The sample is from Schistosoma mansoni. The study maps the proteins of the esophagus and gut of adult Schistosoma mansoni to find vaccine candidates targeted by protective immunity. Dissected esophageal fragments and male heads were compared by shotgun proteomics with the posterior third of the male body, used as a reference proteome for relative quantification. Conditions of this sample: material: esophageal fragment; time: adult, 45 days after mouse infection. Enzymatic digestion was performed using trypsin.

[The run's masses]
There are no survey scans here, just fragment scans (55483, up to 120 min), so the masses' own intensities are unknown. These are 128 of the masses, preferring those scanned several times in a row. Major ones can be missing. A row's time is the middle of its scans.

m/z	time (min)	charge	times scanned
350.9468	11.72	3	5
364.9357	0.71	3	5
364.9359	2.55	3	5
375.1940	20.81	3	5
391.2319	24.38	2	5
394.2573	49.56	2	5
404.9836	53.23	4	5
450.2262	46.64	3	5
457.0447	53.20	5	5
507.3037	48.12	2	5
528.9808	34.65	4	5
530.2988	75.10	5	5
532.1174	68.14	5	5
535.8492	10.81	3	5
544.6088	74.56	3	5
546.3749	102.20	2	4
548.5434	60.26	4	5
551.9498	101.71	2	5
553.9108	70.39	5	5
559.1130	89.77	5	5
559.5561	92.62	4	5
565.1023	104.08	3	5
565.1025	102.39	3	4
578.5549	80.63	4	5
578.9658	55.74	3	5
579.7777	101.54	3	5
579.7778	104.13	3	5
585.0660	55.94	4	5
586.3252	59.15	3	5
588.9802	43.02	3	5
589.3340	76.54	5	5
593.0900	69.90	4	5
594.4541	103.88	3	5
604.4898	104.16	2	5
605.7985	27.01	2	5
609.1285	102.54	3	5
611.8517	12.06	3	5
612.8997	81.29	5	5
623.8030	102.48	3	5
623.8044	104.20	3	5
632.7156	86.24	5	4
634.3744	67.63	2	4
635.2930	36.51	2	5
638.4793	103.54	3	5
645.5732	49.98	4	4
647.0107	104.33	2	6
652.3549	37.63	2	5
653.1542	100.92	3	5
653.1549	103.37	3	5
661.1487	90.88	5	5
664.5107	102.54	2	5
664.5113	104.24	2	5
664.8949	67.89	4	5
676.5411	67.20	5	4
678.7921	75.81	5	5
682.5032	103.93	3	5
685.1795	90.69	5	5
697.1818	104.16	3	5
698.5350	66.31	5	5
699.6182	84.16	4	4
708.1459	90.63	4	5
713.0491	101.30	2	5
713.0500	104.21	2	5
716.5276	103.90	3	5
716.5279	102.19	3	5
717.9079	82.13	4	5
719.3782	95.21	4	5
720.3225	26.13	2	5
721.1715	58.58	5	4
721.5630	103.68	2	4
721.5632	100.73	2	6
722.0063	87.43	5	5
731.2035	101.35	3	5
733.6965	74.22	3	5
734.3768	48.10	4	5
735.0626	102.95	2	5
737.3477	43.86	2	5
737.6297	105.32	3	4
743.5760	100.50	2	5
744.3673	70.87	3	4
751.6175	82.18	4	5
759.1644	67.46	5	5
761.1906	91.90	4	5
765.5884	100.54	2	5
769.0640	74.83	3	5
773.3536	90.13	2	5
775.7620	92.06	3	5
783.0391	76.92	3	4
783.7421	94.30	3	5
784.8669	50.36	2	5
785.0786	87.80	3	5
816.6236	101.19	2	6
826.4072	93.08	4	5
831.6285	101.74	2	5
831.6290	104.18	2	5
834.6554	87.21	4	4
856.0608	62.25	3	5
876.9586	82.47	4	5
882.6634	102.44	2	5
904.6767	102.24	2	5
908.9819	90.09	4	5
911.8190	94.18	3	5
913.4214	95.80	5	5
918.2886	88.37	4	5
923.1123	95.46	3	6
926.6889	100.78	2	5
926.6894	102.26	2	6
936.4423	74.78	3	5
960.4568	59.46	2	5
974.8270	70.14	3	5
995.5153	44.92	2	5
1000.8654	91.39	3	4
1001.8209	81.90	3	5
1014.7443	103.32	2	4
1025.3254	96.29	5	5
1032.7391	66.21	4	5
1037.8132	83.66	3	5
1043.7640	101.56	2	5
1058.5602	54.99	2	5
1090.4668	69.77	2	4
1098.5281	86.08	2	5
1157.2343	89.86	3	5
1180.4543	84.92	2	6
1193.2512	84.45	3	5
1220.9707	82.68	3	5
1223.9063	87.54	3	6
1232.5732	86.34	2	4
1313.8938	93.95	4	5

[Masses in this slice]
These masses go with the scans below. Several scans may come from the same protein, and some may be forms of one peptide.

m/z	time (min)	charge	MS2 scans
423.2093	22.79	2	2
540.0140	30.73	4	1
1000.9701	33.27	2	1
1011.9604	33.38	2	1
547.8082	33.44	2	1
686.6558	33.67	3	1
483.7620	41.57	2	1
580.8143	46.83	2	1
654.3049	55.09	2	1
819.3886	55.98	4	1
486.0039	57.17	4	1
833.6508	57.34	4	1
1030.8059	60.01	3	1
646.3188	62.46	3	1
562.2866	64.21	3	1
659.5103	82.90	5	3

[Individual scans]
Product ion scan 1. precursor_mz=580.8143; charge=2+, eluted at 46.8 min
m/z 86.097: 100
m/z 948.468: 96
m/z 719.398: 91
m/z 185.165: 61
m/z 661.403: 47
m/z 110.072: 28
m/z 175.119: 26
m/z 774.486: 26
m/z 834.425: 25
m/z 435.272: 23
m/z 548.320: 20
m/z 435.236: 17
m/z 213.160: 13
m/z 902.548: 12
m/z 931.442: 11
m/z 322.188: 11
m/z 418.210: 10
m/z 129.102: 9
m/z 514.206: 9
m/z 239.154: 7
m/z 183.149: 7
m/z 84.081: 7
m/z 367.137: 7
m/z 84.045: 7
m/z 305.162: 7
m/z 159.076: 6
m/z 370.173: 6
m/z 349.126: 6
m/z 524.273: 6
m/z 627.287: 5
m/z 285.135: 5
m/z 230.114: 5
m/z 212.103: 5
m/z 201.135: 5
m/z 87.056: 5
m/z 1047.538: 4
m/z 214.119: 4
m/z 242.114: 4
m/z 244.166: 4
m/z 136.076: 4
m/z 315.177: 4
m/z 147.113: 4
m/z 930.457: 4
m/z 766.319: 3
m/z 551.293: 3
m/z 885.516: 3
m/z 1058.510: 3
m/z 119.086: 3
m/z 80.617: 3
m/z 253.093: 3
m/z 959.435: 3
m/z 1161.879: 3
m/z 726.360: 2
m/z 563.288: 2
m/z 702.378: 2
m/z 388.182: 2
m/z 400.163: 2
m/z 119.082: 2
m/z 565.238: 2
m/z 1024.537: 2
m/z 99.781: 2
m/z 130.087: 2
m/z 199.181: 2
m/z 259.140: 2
Labelled peaks:
| m/z | ion |
|---|---|
| 175.119 | y_1+ +R |
| 322.188 | y_2+ +F |
| 435.272 | y_3+ +L |
| 719.398 | y_5+ +HF |
| 834.425 | y_6+ +D |
| 948.468 | y_7+ +N |
| 1047.538 | y_8+ +V |
| 524.273 | y_8++ |
| 213.160 | b_2+ +LV |
| 726.360 | b_6+ |
| 305.162 | y_2-NH3+ |
| 702.378 | y_5-NH3+ |
| 930.457 | y_7-H2O+ |
| 931.442 | y_7-NH3+ |
| 185.165 | a_2+ |
| 214.119 | internal-VN |
| 253.093 | internal-DH |
| 285.135 | internal-HF |
| 367.137 | internal-NDH |
| 400.163 | internal-DHF |
| 514.206 | internal-NDHF |
| 86.097 | Imm-L/I |
| 87.056 | Imm-N |
| 110.072 | Imm-H |
Candidate sequences: {"LVNDHFLFR": "almost certain"}
From: Taurocyamine kinase (Smp_194770, P16641)

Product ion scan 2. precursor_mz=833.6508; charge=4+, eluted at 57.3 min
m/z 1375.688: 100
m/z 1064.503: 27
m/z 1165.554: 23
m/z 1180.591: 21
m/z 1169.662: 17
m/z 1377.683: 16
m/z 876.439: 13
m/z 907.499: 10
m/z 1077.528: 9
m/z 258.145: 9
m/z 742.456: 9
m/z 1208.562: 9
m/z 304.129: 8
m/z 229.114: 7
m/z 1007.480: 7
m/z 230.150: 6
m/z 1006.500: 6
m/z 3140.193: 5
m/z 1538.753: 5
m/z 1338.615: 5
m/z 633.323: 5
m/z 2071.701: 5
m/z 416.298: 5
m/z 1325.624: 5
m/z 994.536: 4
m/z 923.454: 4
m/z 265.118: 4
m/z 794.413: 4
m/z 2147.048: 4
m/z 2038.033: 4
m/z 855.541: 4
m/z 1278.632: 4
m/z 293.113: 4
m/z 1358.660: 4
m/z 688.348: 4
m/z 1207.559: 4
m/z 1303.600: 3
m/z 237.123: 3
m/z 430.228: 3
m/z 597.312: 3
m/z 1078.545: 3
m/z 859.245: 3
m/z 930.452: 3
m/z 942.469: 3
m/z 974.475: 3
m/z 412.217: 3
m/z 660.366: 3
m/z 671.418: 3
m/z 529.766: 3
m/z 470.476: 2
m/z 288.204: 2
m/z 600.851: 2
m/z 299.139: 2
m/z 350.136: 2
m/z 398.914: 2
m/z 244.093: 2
Labelled peaks:
| m/z | ion |
|---|---|
| 416.298 | y_3+ +RIK |
| 660.366 | y_5+ +ED |
| 876.439 | y_7+ +SE |
| 1007.480 | y_8+ +M |
| 1064.503 | y_9+ +G |
| 1165.554 | y_10+ +T |
| 1278.632 | y_11+ +L |
| 1375.688 | y_12+ +P |
| 688.348 | y_12++ |
| 1538.753 | y_13+ +Y |
| 930.452 | y_16++ +GTY |
| 258.145 | b_2+ +[Carbamidomethyl]-IS |
| 430.228 | b_4+ +TA |
| 794.413 | b_7+ +LHN |
| 907.499 | b_8+ +L |
| 994.536 | b_9+ +S |
| 1180.591 | b_11+ +GE |
| 1358.660 | y_12-NH3+ |
| 412.217 | b_4-H2O+ |
| 230.150 | a_2+ |
| 237.123 | internal-TY-CO |
| 265.118 | internal-TY |
| 293.113 | internal-EY |
| 350.136 | internal-GEY |
Candidate sequences: {"[Carbamidomethyl]-ISTALHNLSGEYEGTYYPLTGMSEEDRIK": "more likely than not"}
From: Taurocyamine kinase (Smp_194770, P16641), if the peptide is right

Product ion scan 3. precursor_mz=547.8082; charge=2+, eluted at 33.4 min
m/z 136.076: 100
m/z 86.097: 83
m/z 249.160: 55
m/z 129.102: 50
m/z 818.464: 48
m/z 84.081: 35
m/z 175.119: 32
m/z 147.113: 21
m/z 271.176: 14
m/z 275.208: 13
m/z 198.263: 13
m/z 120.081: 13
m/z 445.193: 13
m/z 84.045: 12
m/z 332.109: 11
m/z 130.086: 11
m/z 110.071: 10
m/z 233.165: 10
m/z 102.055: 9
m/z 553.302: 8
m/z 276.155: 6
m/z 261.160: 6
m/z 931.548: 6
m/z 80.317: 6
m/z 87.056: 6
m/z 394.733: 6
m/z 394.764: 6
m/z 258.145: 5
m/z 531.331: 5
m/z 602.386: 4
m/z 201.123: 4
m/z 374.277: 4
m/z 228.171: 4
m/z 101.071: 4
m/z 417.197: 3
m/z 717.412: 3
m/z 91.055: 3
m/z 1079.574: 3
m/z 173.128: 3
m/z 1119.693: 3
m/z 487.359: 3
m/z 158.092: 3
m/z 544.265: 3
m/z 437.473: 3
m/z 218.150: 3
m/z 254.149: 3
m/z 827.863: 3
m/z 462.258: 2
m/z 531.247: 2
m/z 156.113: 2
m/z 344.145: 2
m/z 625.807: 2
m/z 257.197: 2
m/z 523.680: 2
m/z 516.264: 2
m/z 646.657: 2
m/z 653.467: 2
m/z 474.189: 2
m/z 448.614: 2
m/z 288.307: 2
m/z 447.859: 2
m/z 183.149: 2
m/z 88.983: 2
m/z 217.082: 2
Labelled peaks:
| m/z | ion |
|---|---|
| 147.113 | y_1+ +K |
| 275.208 | y_2+ +K |
| 374.277 | y_3+ +V |
| 487.359 | y_4+ +I |
| 602.386 | y_5+ +D |
| 717.412 | y_6+ +D |
| 818.464 | y_7+ +T |
| 931.548 | y_8+ +L |
| 129.102 | y_1-H2O+ |
| 130.086 | y_1-NH3+ |
| 257.197 | y_2-H2O+ |
| 249.160 | a_2+ |
| 217.082 | internal-TD |
| 228.171 | internal-VK |
| 332.109 | internal-TDD |
| 344.145 | internal-DDI |
| 445.193 | internal-LTDD |
| 84.081 | Imm-K-NH3 |
| 86.097 | Imm-L/I |
| 136.076 | Imm-Y |
Candidate sequences: {"YLTDDIVKK": "almost certain"}
From: Taurocyamine kinase (Smp_194770, P16641)

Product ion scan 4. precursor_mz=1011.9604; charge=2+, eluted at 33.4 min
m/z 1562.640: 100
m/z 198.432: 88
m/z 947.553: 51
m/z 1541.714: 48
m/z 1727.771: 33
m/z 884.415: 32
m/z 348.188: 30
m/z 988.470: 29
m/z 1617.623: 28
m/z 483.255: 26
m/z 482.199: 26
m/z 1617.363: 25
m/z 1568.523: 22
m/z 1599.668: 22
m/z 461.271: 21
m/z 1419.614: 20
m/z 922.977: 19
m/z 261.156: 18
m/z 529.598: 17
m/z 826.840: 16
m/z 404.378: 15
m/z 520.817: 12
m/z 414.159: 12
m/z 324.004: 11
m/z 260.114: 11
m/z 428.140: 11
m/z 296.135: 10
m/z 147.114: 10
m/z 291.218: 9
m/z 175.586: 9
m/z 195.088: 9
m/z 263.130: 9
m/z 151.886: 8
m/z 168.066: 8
Labelled peaks:
| m/z | ion |
|---|---|
| 147.114 | y_1+ +K |
| 261.156 | y_2+ +N |
| 348.188 | y_3+ +S |
| 461.271 | y_4+ +L |
| 988.470 | y_9+ |
| 1541.714 | y_14+ |
| 1727.771 | y_16+ +GE |
| 296.135 | b_3+ +GTH |
| 482.199 | b_5+ +GE |
| 1562.640 | b_15+ |
Candidate sequences: {"GTHGEHTESVGGIYDLSNK, carrying a sodium ion in place of a proton (+21.982 Da) at an undetermined site": "about even"}
From: Taurocyamine kinase (Smp_194770, P16641), if the peptide is right

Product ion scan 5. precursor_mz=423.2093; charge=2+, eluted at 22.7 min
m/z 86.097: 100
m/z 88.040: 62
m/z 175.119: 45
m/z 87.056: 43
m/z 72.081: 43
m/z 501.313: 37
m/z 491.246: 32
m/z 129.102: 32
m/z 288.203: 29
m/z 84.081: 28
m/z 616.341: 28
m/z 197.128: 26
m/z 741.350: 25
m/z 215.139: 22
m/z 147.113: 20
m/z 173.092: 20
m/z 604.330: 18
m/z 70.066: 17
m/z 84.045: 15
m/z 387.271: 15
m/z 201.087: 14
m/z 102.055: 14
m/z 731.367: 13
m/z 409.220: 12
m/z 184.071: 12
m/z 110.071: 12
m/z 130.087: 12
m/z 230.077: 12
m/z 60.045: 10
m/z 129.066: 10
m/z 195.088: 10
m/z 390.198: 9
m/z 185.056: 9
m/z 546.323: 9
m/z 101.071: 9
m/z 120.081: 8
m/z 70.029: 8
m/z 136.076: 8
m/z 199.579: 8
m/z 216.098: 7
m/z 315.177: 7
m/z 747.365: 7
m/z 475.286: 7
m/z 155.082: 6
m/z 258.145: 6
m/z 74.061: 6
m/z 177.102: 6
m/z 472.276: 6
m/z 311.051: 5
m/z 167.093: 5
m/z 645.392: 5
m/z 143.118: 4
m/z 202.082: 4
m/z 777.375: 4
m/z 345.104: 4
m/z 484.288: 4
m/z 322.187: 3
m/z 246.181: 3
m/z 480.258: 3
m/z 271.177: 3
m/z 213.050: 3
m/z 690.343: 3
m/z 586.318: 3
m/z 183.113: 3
Labelled peaks:
| m/z | ion |
|---|---|
| 175.119 | y_1+ +R |
| 288.203 | y_2+ +L |
| 387.271 | y_3+ +V |
| 501.313 | y_4+ +N |
| 616.341 | y_5+ +D |
| 731.367 | y_6+ +D |
| 230.077 | b_2+ +ND |
| 345.104 | b_3+ +D |
| 271.177 | y_2-NH3+ |
| 484.288 | y_4-NH3+ |
| 213.050 | b_2-NH3+ |
| 87.056 | a_1+ |
| 202.082 | a_2+ |
| 72.081 | Imm-V |
| 86.097 | Imm-L/I |
| 88.040 | Imm-D |
Candidate sequences: {"NDDNVLR": "almost certain"}
From: Taurocyamine kinase (Smp_194770, P16641)

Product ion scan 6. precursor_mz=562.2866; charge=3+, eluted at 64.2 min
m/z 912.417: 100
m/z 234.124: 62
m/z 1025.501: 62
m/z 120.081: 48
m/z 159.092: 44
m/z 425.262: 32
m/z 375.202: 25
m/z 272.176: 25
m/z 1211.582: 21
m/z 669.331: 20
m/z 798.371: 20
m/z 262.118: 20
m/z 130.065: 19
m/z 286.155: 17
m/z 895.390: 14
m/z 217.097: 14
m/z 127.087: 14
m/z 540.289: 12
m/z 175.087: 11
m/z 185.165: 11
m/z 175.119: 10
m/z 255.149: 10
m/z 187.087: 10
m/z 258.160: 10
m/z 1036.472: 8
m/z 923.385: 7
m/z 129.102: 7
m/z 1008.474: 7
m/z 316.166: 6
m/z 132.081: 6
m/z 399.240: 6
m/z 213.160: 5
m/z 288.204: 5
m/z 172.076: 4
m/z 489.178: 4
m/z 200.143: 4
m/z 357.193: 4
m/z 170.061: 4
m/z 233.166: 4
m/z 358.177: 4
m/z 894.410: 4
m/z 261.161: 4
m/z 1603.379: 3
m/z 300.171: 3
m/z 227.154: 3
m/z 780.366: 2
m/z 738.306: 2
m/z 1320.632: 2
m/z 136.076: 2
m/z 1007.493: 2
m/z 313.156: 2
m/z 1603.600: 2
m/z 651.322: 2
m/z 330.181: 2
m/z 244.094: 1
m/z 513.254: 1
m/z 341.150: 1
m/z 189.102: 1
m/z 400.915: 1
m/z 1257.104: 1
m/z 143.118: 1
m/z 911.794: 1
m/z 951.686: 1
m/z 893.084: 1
Labelled peaks:
| m/z | ion |
|---|---|
| 175.119 | y_1+ +R |
| 288.204 | y_2+ +I |
| 425.262 | y_3+ +H |
| 540.289 | y_4+ +D |
| 669.331 | y_5+ +E |
| 798.371 | y_6+ +E |
| 912.417 | y_7+ +N |
| 1025.501 | y_8+ +I |
| 513.254 | y_8++ |
| 1211.582 | y_9+ +W |
| 262.118 | b_2+ +NF |
| 375.202 | b_3+ +L |
| 651.322 | y_5-H2O+ |
| 780.366 | y_6-H2O+ |
| 894.410 | y_7-H2O+ |
| 895.390 | y_7-NH3+ |
| 1007.493 | y_8-H2O+ |
| 1008.474 | y_8-NH3+ |
| 357.193 | b_3-H2O+ |
| 358.177 | b_3-NH3+ |
| 234.124 | a_2+ |
| 185.165 | internal-LV-CO |
| 213.160 | internal-LV |
| 233.166 | internal-FL-CO |
| 244.094 | internal-NE |
| 258.160 | internal-VW-CO |
| 261.161 | internal-FL |
| 272.176 | internal-WI-CO |
| 286.155 | internal-VW |
| 300.171 | internal-WI |
| 399.240 | internal-LVW |
| 120.081 | Imm-F |
| 159.092 | Imm-W |
Candidate sequences: {"NFLVWINEEDHIR": "almost certain"}
From: Taurocyamine kinase (Smp_194770, P16641)

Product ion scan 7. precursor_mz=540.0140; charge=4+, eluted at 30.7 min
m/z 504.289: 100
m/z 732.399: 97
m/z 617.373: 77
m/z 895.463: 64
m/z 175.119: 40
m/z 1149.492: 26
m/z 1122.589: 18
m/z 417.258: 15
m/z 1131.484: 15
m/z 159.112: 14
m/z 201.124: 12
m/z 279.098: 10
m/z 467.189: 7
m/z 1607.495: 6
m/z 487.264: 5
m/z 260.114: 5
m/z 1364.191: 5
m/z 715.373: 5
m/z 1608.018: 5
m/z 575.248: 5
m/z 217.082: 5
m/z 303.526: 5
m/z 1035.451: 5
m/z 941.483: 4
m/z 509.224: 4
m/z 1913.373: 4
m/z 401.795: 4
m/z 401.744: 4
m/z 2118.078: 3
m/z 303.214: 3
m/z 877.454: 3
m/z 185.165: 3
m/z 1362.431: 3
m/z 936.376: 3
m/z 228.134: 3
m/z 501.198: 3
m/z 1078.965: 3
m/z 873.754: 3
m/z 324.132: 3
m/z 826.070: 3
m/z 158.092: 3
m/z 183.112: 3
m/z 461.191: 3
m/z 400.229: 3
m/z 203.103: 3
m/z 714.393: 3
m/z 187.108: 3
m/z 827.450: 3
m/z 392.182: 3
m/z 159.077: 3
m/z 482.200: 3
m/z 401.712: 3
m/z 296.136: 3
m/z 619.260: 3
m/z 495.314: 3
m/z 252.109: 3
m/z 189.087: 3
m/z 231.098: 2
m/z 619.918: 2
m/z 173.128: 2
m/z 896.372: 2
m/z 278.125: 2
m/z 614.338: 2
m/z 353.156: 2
Labelled peaks:
| m/z | ion |
|---|---|
| 175.119 | y_1+ +R |
| 303.214 | y_2+ +K |
| 417.258 | y_3+ +N |
| 504.289 | y_4+ +S |
| 617.373 | y_5+ +L |
| 732.399 | y_6+ +D |
| 895.463 | y_7+ +Y |
| 1122.589 | y_10+ +GGI |
| 159.077 | b_2+ +GT |
| 296.136 | b_3+ +H |
| 353.156 | b_4+ +G |
| 482.200 | b_5+ +E |
| 619.260 | b_6+ +H |
| 936.376 | b_9+ +TES |
| 1035.451 | b_10+ +V |
| 1149.492 | b_12+ +GG |
| 575.248 | b_12++ |
| 158.092 | y_1-NH3+ |
| 400.229 | y_3-NH3+ |
| 487.264 | y_4-NH3+ |
| 714.393 | y_6-H2O+ |
| 715.373 | y_6-NH3+ |
| 877.454 | y_7-H2O+ |
| 278.125 | b_3-H2O+ |
| 509.224 | b_10-H2O++ |
| 1131.484 | b_12-H2O+ |
| 159.112 | internal-SV-CO |
| 173.128 | internal-LS-CO |
| 183.112 | internal-LS-H2O |
| 187.108 | internal-SV |
| 189.087 | internal-ES-CO |
| 201.124 | internal-LS |
| 203.103 | internal-TE-CO |
| 217.082 | internal-ES |
| 228.134 | internal-GGI |
| 231.098 | internal-TE |
| 279.098 | internal-YD |
| 324.132 | internal-HGE |
| 392.182 | internal-IYD |
| 461.191 | internal-HGEH |
Candidate sequences: {"GTHGEHTESVGGIYDLSNKR": "almost certain"}
From: Taurocyamine kinase (Smp_194770, P16641)

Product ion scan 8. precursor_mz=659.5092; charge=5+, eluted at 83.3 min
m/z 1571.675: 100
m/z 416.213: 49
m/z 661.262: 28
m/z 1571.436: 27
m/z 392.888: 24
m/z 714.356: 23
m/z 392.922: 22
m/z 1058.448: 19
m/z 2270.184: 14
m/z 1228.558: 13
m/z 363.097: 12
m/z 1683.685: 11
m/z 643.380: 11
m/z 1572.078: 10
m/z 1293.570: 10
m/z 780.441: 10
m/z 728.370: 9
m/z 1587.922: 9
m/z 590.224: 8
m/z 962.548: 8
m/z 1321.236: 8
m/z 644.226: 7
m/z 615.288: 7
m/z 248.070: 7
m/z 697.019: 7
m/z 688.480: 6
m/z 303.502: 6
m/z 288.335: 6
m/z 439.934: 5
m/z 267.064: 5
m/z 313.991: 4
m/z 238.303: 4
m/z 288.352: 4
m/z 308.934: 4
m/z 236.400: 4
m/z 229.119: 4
Labelled peaks:
| m/z | ion |
|---|---|
| 416.213 | y_4+ |
| 643.380 | y_6+ +KV |
| 780.441 | y_7+ +H |
| 248.070 | b_2+ +SC[Carbamidomethyl] |
| 363.097 | b_3+ +D |
| 590.224 | b_5+ +LN |
| 661.262 | b_6+ +A |
| 644.226 | b_6-NH3+ |
Candidate sequences: {"SC[Carbamidomethyl]DLNAYETFRDFFDAVIADYHKVPDGK": "highly likely"}
From: Taurocyamine kinase (Smp_194770, P16641)

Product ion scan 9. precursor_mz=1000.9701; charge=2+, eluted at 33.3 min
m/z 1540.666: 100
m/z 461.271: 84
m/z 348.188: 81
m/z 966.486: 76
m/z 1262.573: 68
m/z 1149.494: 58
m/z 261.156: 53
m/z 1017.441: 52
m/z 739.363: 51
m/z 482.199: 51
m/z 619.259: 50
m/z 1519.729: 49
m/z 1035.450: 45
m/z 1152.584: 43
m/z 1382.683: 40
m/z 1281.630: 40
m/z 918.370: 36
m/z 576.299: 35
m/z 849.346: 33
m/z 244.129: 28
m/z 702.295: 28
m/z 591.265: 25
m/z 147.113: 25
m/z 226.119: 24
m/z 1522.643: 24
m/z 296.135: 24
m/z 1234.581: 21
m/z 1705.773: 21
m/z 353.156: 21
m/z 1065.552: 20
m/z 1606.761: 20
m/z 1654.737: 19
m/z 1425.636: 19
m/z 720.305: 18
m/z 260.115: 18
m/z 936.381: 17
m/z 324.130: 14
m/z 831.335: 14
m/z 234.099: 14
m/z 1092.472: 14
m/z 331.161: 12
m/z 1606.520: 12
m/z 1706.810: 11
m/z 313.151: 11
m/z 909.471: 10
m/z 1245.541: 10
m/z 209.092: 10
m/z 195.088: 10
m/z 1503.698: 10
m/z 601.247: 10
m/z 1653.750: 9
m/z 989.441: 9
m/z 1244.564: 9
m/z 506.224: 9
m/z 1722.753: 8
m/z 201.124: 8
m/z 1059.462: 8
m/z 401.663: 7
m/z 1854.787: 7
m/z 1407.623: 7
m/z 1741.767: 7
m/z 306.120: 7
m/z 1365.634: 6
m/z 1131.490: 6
Against scan 7, this peptide measures about 156.10 Da lighter. Shared peaks include scan 7's b_3+, b_4+, b_5+, b_6+, b_9+, b_10+ and b_12+. Shifted by that mass: scan 7's y_2+ to 147.113 (y_1+ here), y_3+ to 261.156 (y_2+ here), y_4+ to 348.188 (y_3+ here), y_5+ to 461.271 (y_4+ here), y_6+ to 576.299 (y_5+ here).
Labelled peaks:
| m/z | ion |
|---|---|
| 147.113 | y_1+ +K |
| 261.156 | y_2+ +N |
| 348.188 | y_3+ +S |
| 461.271 | y_4+ +L |
| 576.299 | y_5+ +D |
| 739.363 | y_6+ +Y |
| 909.471 | y_8+ +GI |
| 966.486 | y_9+ +G |
| 1065.552 | y_10+ +V |
| 1152.584 | y_11+ +S |
| 1281.630 | y_12+ +E |
| 1382.683 | y_13+ +T |
| 1519.729 | y_14+ +H |
| 296.135 | b_3+ +GTH |
| 353.156 | b_4+ +G |
| 482.199 | b_5+ +E |
| 619.259 | b_6+ +H |
| 720.305 | b_7+ +T |
| 849.346 | b_8+ +E |
| 936.381 | b_9+ +S |
| 1035.450 | b_10+ +V |
| 1092.472 | b_11+ +G |
| 1149.494 | b_12+ +G |
| 1262.573 | b_13+ +I |
| 1425.636 | b_14+ +Y |
| 1540.666 | b_15+ +D |
| 1653.750 | b_16+ +L |
| 244.129 | y_2-NH3+ |
| 331.161 | y_3-NH3+ |
| 601.247 | b_6-H2O+ |
| 702.295 | b_7-H2O+ |
| 831.335 | b_8-H2O+ |
| 918.370 | b_9-H2O+ |
| 1017.441 | b_10-H2O+ |
| 1131.490 | b_12-H2O+ |
| 1244.564 | b_13-H2O+ |
| 1407.623 | b_14-H2O+ |
| 1522.643 | b_15-H2O+ |
| 1722.753 | b_17-H2O+ |
| 591.265 | a_6+ |
| 1234.581 | a_13+ |
| 195.088 | internal-HG |
| 201.124 | internal-LS |
| 306.120 | internal-HGE-H2O |
| 324.130 | internal-HGE |
Candidate sequences: {"GTHGEHTESVGGIYDLSNK": "almost certain"}
From: Taurocyamine kinase (Smp_194770, P16641)

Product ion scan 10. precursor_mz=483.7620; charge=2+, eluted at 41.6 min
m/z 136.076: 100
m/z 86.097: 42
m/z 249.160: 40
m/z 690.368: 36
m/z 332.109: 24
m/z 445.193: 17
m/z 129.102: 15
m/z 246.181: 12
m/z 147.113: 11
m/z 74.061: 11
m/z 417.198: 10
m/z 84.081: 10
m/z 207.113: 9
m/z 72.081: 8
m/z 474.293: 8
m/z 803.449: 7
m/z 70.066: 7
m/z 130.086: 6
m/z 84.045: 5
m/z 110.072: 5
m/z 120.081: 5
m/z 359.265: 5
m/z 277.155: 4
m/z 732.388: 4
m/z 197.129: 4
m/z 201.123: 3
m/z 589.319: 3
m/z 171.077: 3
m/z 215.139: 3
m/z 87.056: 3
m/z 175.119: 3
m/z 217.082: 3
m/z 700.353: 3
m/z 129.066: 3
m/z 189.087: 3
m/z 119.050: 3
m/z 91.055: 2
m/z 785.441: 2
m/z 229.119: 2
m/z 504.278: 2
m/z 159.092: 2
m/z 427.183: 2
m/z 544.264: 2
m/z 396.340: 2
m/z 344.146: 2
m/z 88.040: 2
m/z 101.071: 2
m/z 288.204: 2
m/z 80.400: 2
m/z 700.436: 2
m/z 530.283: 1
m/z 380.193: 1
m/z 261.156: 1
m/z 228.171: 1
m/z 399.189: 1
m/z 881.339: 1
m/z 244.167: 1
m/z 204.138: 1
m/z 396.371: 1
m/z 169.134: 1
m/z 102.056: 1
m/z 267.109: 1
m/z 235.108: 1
Compared with scan 3, this peptide measures about 128.09 Da lighter. Shared peaks include scan 3's y_1+. Moved by the same mass: scan 3's y_3+ to 246.181 (y_2+ here), y_4+ to 359.265 (y_3+ here), y_5+ to 474.293 (y_4+ here), y_6+ to 589.319 (y_5+ here), y_7+ to 690.368 (y_6+ here).
Labelled peaks:
| m/z | ion |
|---|---|
| 147.113 | y_1+ +K |
| 246.181 | y_2+ +V |
| 359.265 | y_3+ +I |
| 474.293 | y_4+ +D |
| 589.319 | y_5+ +D |
| 690.368 | y_6+ +T |
| 803.449 | y_7+ +L |
| 277.155 | b_2+ +YL |
| 129.102 | y_1-H2O+ |
| 130.086 | y_1-NH3+ |
| 228.171 | y_2-H2O+ |
| 785.441 | y_7-H2O+ |
| 249.160 | a_2+ |
| 189.087 | internal-TD-CO |
| 197.129 | internal-LT-H2O |
| 201.123 | internal-DI-CO |
| 215.139 | internal-LT |
| 217.082 | internal-TD |
| 229.119 | internal-DI |
| 332.109 | internal-TDD |
| 344.146 | internal-DDI |
| 445.193 | internal-LTDD |
| 72.081 | Imm-V |
| 74.061 | Imm-T |
| 84.081 | Imm-K-NH3 |
| 86.097 | Imm-L/I |
| 88.040 | Imm-D |
| 136.076 | Imm-Y |
Candidate sequences: {"YLTDDIVK": "almost certain"}
From: Taurocyamine kinase (Smp_194770, P16641)

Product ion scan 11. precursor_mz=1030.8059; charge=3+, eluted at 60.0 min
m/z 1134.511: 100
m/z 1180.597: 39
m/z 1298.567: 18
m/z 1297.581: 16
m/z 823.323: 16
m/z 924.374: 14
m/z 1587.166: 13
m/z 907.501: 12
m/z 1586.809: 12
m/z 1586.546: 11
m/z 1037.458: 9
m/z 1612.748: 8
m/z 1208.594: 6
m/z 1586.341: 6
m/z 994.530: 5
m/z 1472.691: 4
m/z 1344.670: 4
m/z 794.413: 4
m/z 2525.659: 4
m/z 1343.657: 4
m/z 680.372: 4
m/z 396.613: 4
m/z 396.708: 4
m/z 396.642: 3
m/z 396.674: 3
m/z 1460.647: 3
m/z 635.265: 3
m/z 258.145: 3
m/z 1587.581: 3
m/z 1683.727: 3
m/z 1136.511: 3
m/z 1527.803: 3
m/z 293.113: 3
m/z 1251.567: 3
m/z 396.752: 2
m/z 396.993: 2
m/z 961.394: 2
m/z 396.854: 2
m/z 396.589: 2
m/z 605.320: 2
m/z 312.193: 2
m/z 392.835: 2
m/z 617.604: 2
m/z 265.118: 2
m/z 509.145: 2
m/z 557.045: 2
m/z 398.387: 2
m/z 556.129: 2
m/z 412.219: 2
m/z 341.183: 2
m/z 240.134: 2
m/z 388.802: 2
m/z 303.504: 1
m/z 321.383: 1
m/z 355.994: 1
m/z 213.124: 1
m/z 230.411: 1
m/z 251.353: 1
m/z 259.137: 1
Labelled peaks:
| m/z | ion |
|---|---|
| 635.265 | y_5+ |
| 823.323 | y_7+ +GM |
| 924.374 | y_8+ +T |
| 1037.458 | y_9+ +L |
| 1134.511 | y_10+ +P |
| 1297.581 | y_11+ +Y |
| 1460.647 | y_12+ +Y |
| 258.145 | b_2+ +[Carbamidomethyl]-IS |
| 680.372 | b_6+ |
| 794.413 | b_7+ +N |
| 907.501 | b_8+ +L |
| 994.530 | b_9+ +S |
| 1180.597 | b_11+ +GE |
| 1343.657 | b_12+ +Y |
| 1472.691 | b_13+ +E |
| 240.134 | b_2-H2O+ |
| 341.183 | b_3-H2O+ |
| 412.219 | b_4-H2O+ |
| 1612.748 | b_15-H2O+ |
| 265.118 | internal-TY |
| 293.113 | internal-EY |
| 312.193 | internal-PLT |
| 1344.670 | b_12+ isotope |
Candidate sequences: {"[Carbamidomethyl]-ISTALHNLSGEYEGTYYPLTGMSEEDR": "more likely than not"}
From: Taurocyamine kinase (Smp_194770, P16641), if the peptide is right

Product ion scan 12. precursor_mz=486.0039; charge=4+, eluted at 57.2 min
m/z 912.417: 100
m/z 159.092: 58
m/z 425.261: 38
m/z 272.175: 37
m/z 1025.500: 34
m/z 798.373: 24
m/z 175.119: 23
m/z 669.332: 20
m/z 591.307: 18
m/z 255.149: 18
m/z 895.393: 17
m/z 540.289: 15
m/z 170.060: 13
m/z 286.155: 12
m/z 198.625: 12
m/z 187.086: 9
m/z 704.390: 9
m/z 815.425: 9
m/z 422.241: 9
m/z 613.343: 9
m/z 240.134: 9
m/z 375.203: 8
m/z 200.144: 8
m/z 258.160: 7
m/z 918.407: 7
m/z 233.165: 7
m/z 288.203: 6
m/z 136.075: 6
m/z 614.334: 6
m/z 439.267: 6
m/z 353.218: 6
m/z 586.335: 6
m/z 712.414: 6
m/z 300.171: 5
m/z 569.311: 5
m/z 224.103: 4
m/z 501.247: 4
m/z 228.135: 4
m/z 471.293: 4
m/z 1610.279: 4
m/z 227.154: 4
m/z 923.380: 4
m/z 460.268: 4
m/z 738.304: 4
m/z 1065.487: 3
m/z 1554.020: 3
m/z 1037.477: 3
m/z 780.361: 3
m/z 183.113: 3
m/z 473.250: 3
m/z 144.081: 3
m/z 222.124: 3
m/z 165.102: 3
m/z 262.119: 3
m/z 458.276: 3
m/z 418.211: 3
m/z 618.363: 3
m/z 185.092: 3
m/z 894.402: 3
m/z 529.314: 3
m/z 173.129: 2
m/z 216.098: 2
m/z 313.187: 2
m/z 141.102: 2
Relative to scan 6, this peptide measures about 256.15 Da heavier. Recurring here: that scan's y_1+, y_2+, y_3+, y_4+, y_5+, y_6+, y_7+ and y_8+.
Labelled peaks:
| m/z | ion |
|---|---|
| 175.119 | y_1+ +R |
| 288.203 | y_2+ +I |
| 425.261 | y_3+ +H |
| 540.289 | y_4+ +D |
| 669.332 | y_5+ +E |
| 798.373 | y_6+ +E |
| 912.417 | y_7+ +N |
| 1025.500 | y_8+ +I |
| 780.361 | y_6-H2O+ |
| 894.402 | y_7-H2O+ |
| 895.393 | y_7-NH3+ |
| 240.134 | b_2-NH3+ |
| 501.247 | b_4-NH3+ |
| 613.343 | b_5-H2O+ |
| 614.334 | b_5-NH3+ |
| 712.414 | b_6-H2O+ |
| 228.135 | internal-IN |
| 258.160 | internal-VW-CO |
| 262.119 | internal-NF |
| 272.175 | internal-WI-CO |
| 286.155 | internal-VW |
| 300.171 | internal-WI |
| 375.203 | internal-NFL |
| 159.092 | Imm-W |
Candidate sequences: {"QKNFLVWINEEDHIR": "almost certain"}
From: Taurocyamine kinase (Smp_194770, P16641)

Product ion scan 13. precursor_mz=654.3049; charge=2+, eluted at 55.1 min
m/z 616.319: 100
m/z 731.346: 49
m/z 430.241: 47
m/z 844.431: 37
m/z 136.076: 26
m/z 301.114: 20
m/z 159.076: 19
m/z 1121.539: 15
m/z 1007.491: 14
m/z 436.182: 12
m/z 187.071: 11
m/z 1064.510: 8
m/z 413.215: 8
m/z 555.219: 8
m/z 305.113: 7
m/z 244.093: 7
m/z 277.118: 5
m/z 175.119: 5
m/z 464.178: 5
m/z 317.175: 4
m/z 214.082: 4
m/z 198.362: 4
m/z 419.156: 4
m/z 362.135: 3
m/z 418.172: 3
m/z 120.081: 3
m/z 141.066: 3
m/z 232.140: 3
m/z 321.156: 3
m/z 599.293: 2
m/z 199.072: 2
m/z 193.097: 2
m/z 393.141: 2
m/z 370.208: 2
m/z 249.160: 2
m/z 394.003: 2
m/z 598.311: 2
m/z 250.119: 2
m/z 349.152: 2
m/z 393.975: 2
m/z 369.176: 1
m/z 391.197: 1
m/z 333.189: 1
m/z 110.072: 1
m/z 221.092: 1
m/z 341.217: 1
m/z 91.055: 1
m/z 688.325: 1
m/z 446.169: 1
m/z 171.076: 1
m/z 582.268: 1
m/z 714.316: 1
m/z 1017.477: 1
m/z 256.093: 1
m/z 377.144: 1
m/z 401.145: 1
Labelled peaks:
| m/z | ion |
|---|---|
| 175.119 | y_1+ +R |
| 232.140 | y_2+ +G |
| 333.189 | y_3+ +T |
| 430.241 | y_4+ +P |
| 616.319 | y_5+ +W |
| 731.346 | y_6+ +D |
| 844.431 | y_7+ +I |
| 1007.491 | y_8+ +Y |
| 1064.510 | y_9+ +G |
| 1121.539 | y_10+ +G |
| 187.071 | b_2+ +DA |
| 244.093 | b_3+ +G |
| 301.114 | b_4+ +G |
| 464.178 | b_5+ +Y |
| 413.215 | y_4-NH3+ |
| 598.311 | y_5-H2O+ |
| 599.293 | y_5-NH3+ |
| 714.316 | y_6-NH3+ |
| 446.169 | b_5-H2O+ |
| 159.076 | a_2+ |
| 436.182 | a_5+ |
| 193.097 | internal-GY-CO |
| 221.092 | internal-GY |
| 349.152 | internal-AGGY |
| 391.197 | internal-GGYI |
| 136.076 | Imm-Y |
Candidate sequences: {"DAGGYIDWPTGR": "almost certain"}
From: Taurocyamine kinase (Smp_194770, P16641)

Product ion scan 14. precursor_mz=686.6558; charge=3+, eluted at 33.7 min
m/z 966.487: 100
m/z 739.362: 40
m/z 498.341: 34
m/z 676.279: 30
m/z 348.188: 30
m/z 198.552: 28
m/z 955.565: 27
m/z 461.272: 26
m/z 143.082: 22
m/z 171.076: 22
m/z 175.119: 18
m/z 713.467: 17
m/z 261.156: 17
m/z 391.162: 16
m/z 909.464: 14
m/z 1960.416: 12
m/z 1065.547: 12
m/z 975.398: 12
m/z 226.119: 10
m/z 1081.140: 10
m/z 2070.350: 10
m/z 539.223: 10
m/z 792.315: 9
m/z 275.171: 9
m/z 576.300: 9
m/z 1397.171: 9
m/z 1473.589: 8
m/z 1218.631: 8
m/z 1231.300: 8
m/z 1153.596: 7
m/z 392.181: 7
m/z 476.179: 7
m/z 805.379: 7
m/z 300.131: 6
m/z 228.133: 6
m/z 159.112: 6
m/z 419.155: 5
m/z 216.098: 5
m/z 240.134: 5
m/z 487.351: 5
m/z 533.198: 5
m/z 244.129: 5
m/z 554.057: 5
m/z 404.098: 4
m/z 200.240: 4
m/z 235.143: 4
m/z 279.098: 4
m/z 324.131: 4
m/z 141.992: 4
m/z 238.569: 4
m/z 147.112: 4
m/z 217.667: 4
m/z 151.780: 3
Compared with scan 9, this peptide measures about 57.02 Da heavier. The peaks in common include that scan's y_2+, y_3+, y_4+, y_5+, y_6+, y_8+, y_9+ and y_10+. Shifted by that mass: that scan's b_5+ to 539.223, b_6+ to 676.279.
Labelled peaks:
| m/z | ion |
|---|---|
| 147.112 | y_1+ +K |
| 261.156 | y_2+ +N |
| 348.188 | y_3+ +S |
| 461.272 | y_4+ +L |
| 576.300 | y_5+ +D |
| 739.362 | y_6+ +Y |
| 909.464 | y_8+ +GI |
| 966.487 | y_9+ +G |
| 1065.547 | y_10+ +V |
| 216.098 | b_2+ +[Carbamidomethyl]-GT |
| 539.223 | b_5+ +HGE |
| 676.279 | b_6+ +H |
| 244.129 | y_2-NH3+ |
| 975.398 | b_9-H2O+ |
| 228.133 | internal-GGI |
| 279.098 | internal-YD |
| 324.131 | internal-HGE |
| 392.181 | internal-IYD |
Candidate sequences: {"[Carbamidomethyl]-GTHGEHTESVGGIYDLSNK": "more likely than not"}
From: Taurocyamine kinase (Smp_194770, P16641), if the peptide is right

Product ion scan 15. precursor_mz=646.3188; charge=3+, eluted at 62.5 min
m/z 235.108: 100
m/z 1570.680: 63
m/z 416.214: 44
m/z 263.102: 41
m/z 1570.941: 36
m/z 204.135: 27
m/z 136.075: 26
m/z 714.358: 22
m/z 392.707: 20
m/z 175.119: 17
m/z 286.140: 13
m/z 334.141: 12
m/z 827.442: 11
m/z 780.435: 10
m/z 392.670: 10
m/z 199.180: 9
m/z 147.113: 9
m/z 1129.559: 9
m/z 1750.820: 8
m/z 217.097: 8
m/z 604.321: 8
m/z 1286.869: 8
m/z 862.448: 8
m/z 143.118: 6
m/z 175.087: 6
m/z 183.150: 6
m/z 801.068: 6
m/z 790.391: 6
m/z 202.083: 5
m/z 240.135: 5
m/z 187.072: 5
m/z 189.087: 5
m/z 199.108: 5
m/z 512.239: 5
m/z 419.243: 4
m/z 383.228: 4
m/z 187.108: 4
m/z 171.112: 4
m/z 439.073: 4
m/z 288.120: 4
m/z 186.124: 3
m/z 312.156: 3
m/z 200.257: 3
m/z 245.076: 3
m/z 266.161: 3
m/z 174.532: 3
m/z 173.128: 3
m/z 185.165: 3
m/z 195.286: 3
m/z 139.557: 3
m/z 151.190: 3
Labelled peaks:
| m/z | ion |
|---|---|
| 147.113 | y_1+ +K |
| 204.135 | y_2+ +G |
| 416.214 | y_4+ +PD |
| 780.435 | y_7+ +HKV |
| 1129.559 | y_10+ +ADY |
| 263.102 | b_2+ +DF |
| 186.124 | y_2-H2O+ |
| 187.108 | y_2-NH3+ |
| 235.108 | a_2+ |
| 143.118 | internal-AV-CO |
| 171.112 | internal-AV |
| 187.072 | internal-DA |
| 266.161 | internal-HK |
| 286.140 | internal-DAV |
| 312.156 | internal-VPD |
| 334.141 | internal-FDA |
| 136.075 | Imm-Y |
Candidate sequences: {"DFFDAVIADYHKVPDGK": "highly likely"}
From: Taurocyamine kinase (Smp_194770, P16641)

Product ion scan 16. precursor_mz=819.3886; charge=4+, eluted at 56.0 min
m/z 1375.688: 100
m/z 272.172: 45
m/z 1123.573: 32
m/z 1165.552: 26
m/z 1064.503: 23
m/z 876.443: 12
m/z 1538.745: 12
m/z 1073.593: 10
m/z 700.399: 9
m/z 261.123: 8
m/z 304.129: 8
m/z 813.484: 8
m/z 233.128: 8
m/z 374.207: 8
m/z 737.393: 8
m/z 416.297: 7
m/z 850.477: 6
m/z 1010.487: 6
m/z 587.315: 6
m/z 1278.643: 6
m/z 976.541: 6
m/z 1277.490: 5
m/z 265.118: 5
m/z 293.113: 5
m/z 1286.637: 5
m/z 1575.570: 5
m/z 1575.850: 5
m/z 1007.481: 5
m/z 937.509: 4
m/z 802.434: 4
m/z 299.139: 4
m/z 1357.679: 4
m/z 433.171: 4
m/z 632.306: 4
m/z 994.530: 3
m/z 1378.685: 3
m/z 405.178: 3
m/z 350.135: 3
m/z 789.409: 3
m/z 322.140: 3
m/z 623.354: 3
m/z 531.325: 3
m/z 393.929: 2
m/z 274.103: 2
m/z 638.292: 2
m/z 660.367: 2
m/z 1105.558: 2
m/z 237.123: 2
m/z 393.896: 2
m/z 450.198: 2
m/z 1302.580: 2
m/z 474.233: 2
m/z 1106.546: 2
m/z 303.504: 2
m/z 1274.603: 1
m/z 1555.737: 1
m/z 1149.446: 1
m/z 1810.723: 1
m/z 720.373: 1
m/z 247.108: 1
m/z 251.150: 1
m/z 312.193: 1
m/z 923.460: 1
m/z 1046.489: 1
Labelled peaks:
| m/z | ion |
|---|---|
| 416.297 | y_3+ +RIK |
| 531.325 | y_4+ +D |
| 660.367 | y_5+ +E |
| 789.409 | y_6+ +E |
| 876.443 | y_7+ +S |
| 1007.481 | y_8+ +M |
| 1064.503 | y_9+ +G |
| 1165.552 | y_10+ +T |
| 1278.643 | y_11+ +L |
| 1375.688 | y_12+ +P |
| 1538.745 | y_13+ +Y |
| 623.354 | b_6+ |
| 737.393 | b_7+ +N |
| 850.477 | b_8+ +L |
| 937.509 | b_9+ +S |
| 994.530 | b_10+ +G |
| 1123.573 | b_11+ +E |
| 1286.637 | b_12+ +Y |
| 1046.489 | y_9-H2O+ |
| 1357.679 | y_12-H2O+ |
| 720.373 | b_7-NH3+ |
| 1105.558 | b_11-H2O+ |
| 1106.546 | b_11-NH3+ |
| 1555.737 | b_15-H2O+ |
| 233.128 | internal-YP-CO |
| 237.123 | internal-TY-CO |
| 247.108 | internal-TY-H2O |
| 251.150 | internal-LH |
| 261.123 | internal-YP |
| 265.118 | internal-TY |
| 274.103 | internal-SGE |
| 293.113 | internal-EY |
| 304.129 | internal-GTY-H2O |
| 312.193 | internal-PLT |
| 322.140 | internal-GTY |
| 350.135 | internal-GEY |
| 374.207 | internal-YPL |
Candidate sequences: {"ISTALHNLSGEYEGTYYPLTGMSEEDRIK": "highly likely"}
From: Taurocyamine kinase (Smp_194770, P16641)

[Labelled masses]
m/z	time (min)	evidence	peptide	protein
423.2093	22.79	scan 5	NDDNVLR	Smp_194770
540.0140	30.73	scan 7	GTHGEHTESVGGIYDLSNKR	Smp_194770
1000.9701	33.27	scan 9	GTHGEHTESVGGIYDLSNK	Smp_194770
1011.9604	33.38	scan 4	GTHGEHTESVGGIYDLSNK with a sodium ion in place of a proton (+21.982 Da); the site is not settled (only a guess)	Smp_194770, if the peptide is right
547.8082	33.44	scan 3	YLTDDIVKK	Smp_194770
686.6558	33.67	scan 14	[Carbamidomethyl]-GTHGEHTESVGGIYDLSNK (uncertain)	Smp_194770, if the peptide is right
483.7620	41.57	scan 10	YLTDDIVK	Smp_194770
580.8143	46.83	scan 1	LVNDHFLFR	Smp_194770
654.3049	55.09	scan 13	DAGGYIDWPTGR	Smp_194770
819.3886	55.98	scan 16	ISTALHNLSGEYEGTYYPLTGMSEEDRIK	Smp_194770
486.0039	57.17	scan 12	QKNFLVWINEEDHIR	Smp_194770
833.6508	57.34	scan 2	[Carbamidomethyl]-ISTALHNLSGEYEGTYYPLTGMSEEDRIK (uncertain)	Smp_194770, if the peptide is right
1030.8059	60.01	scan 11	[Carbamidomethyl]-ISTALHNLSGEYEGTYYPLTGMSEEDR (uncertain)	Smp_194770, if the peptide is right
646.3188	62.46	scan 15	DFFDAVIADYHKVPDGK	Smp_194770
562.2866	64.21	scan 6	NFLVWINEEDHIR	Smp_194770
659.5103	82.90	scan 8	SC[Carbamidomethyl]DLNAYETFRDFFDAVIADYHKVPDGK	Smp_194770

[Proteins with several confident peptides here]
- Scans 1, 3, 5, 6, 7, 8, 9, 10, 12, 13, 15 and 16: 12 peptides of Taurocyamine kinase (Smp_194770, P16641). These scans cover residues 56-64, 94-121, 179-235, 242-256 and 336-355 of its 746 residues. Scans 2, 4, 11 and 14 may belong here too.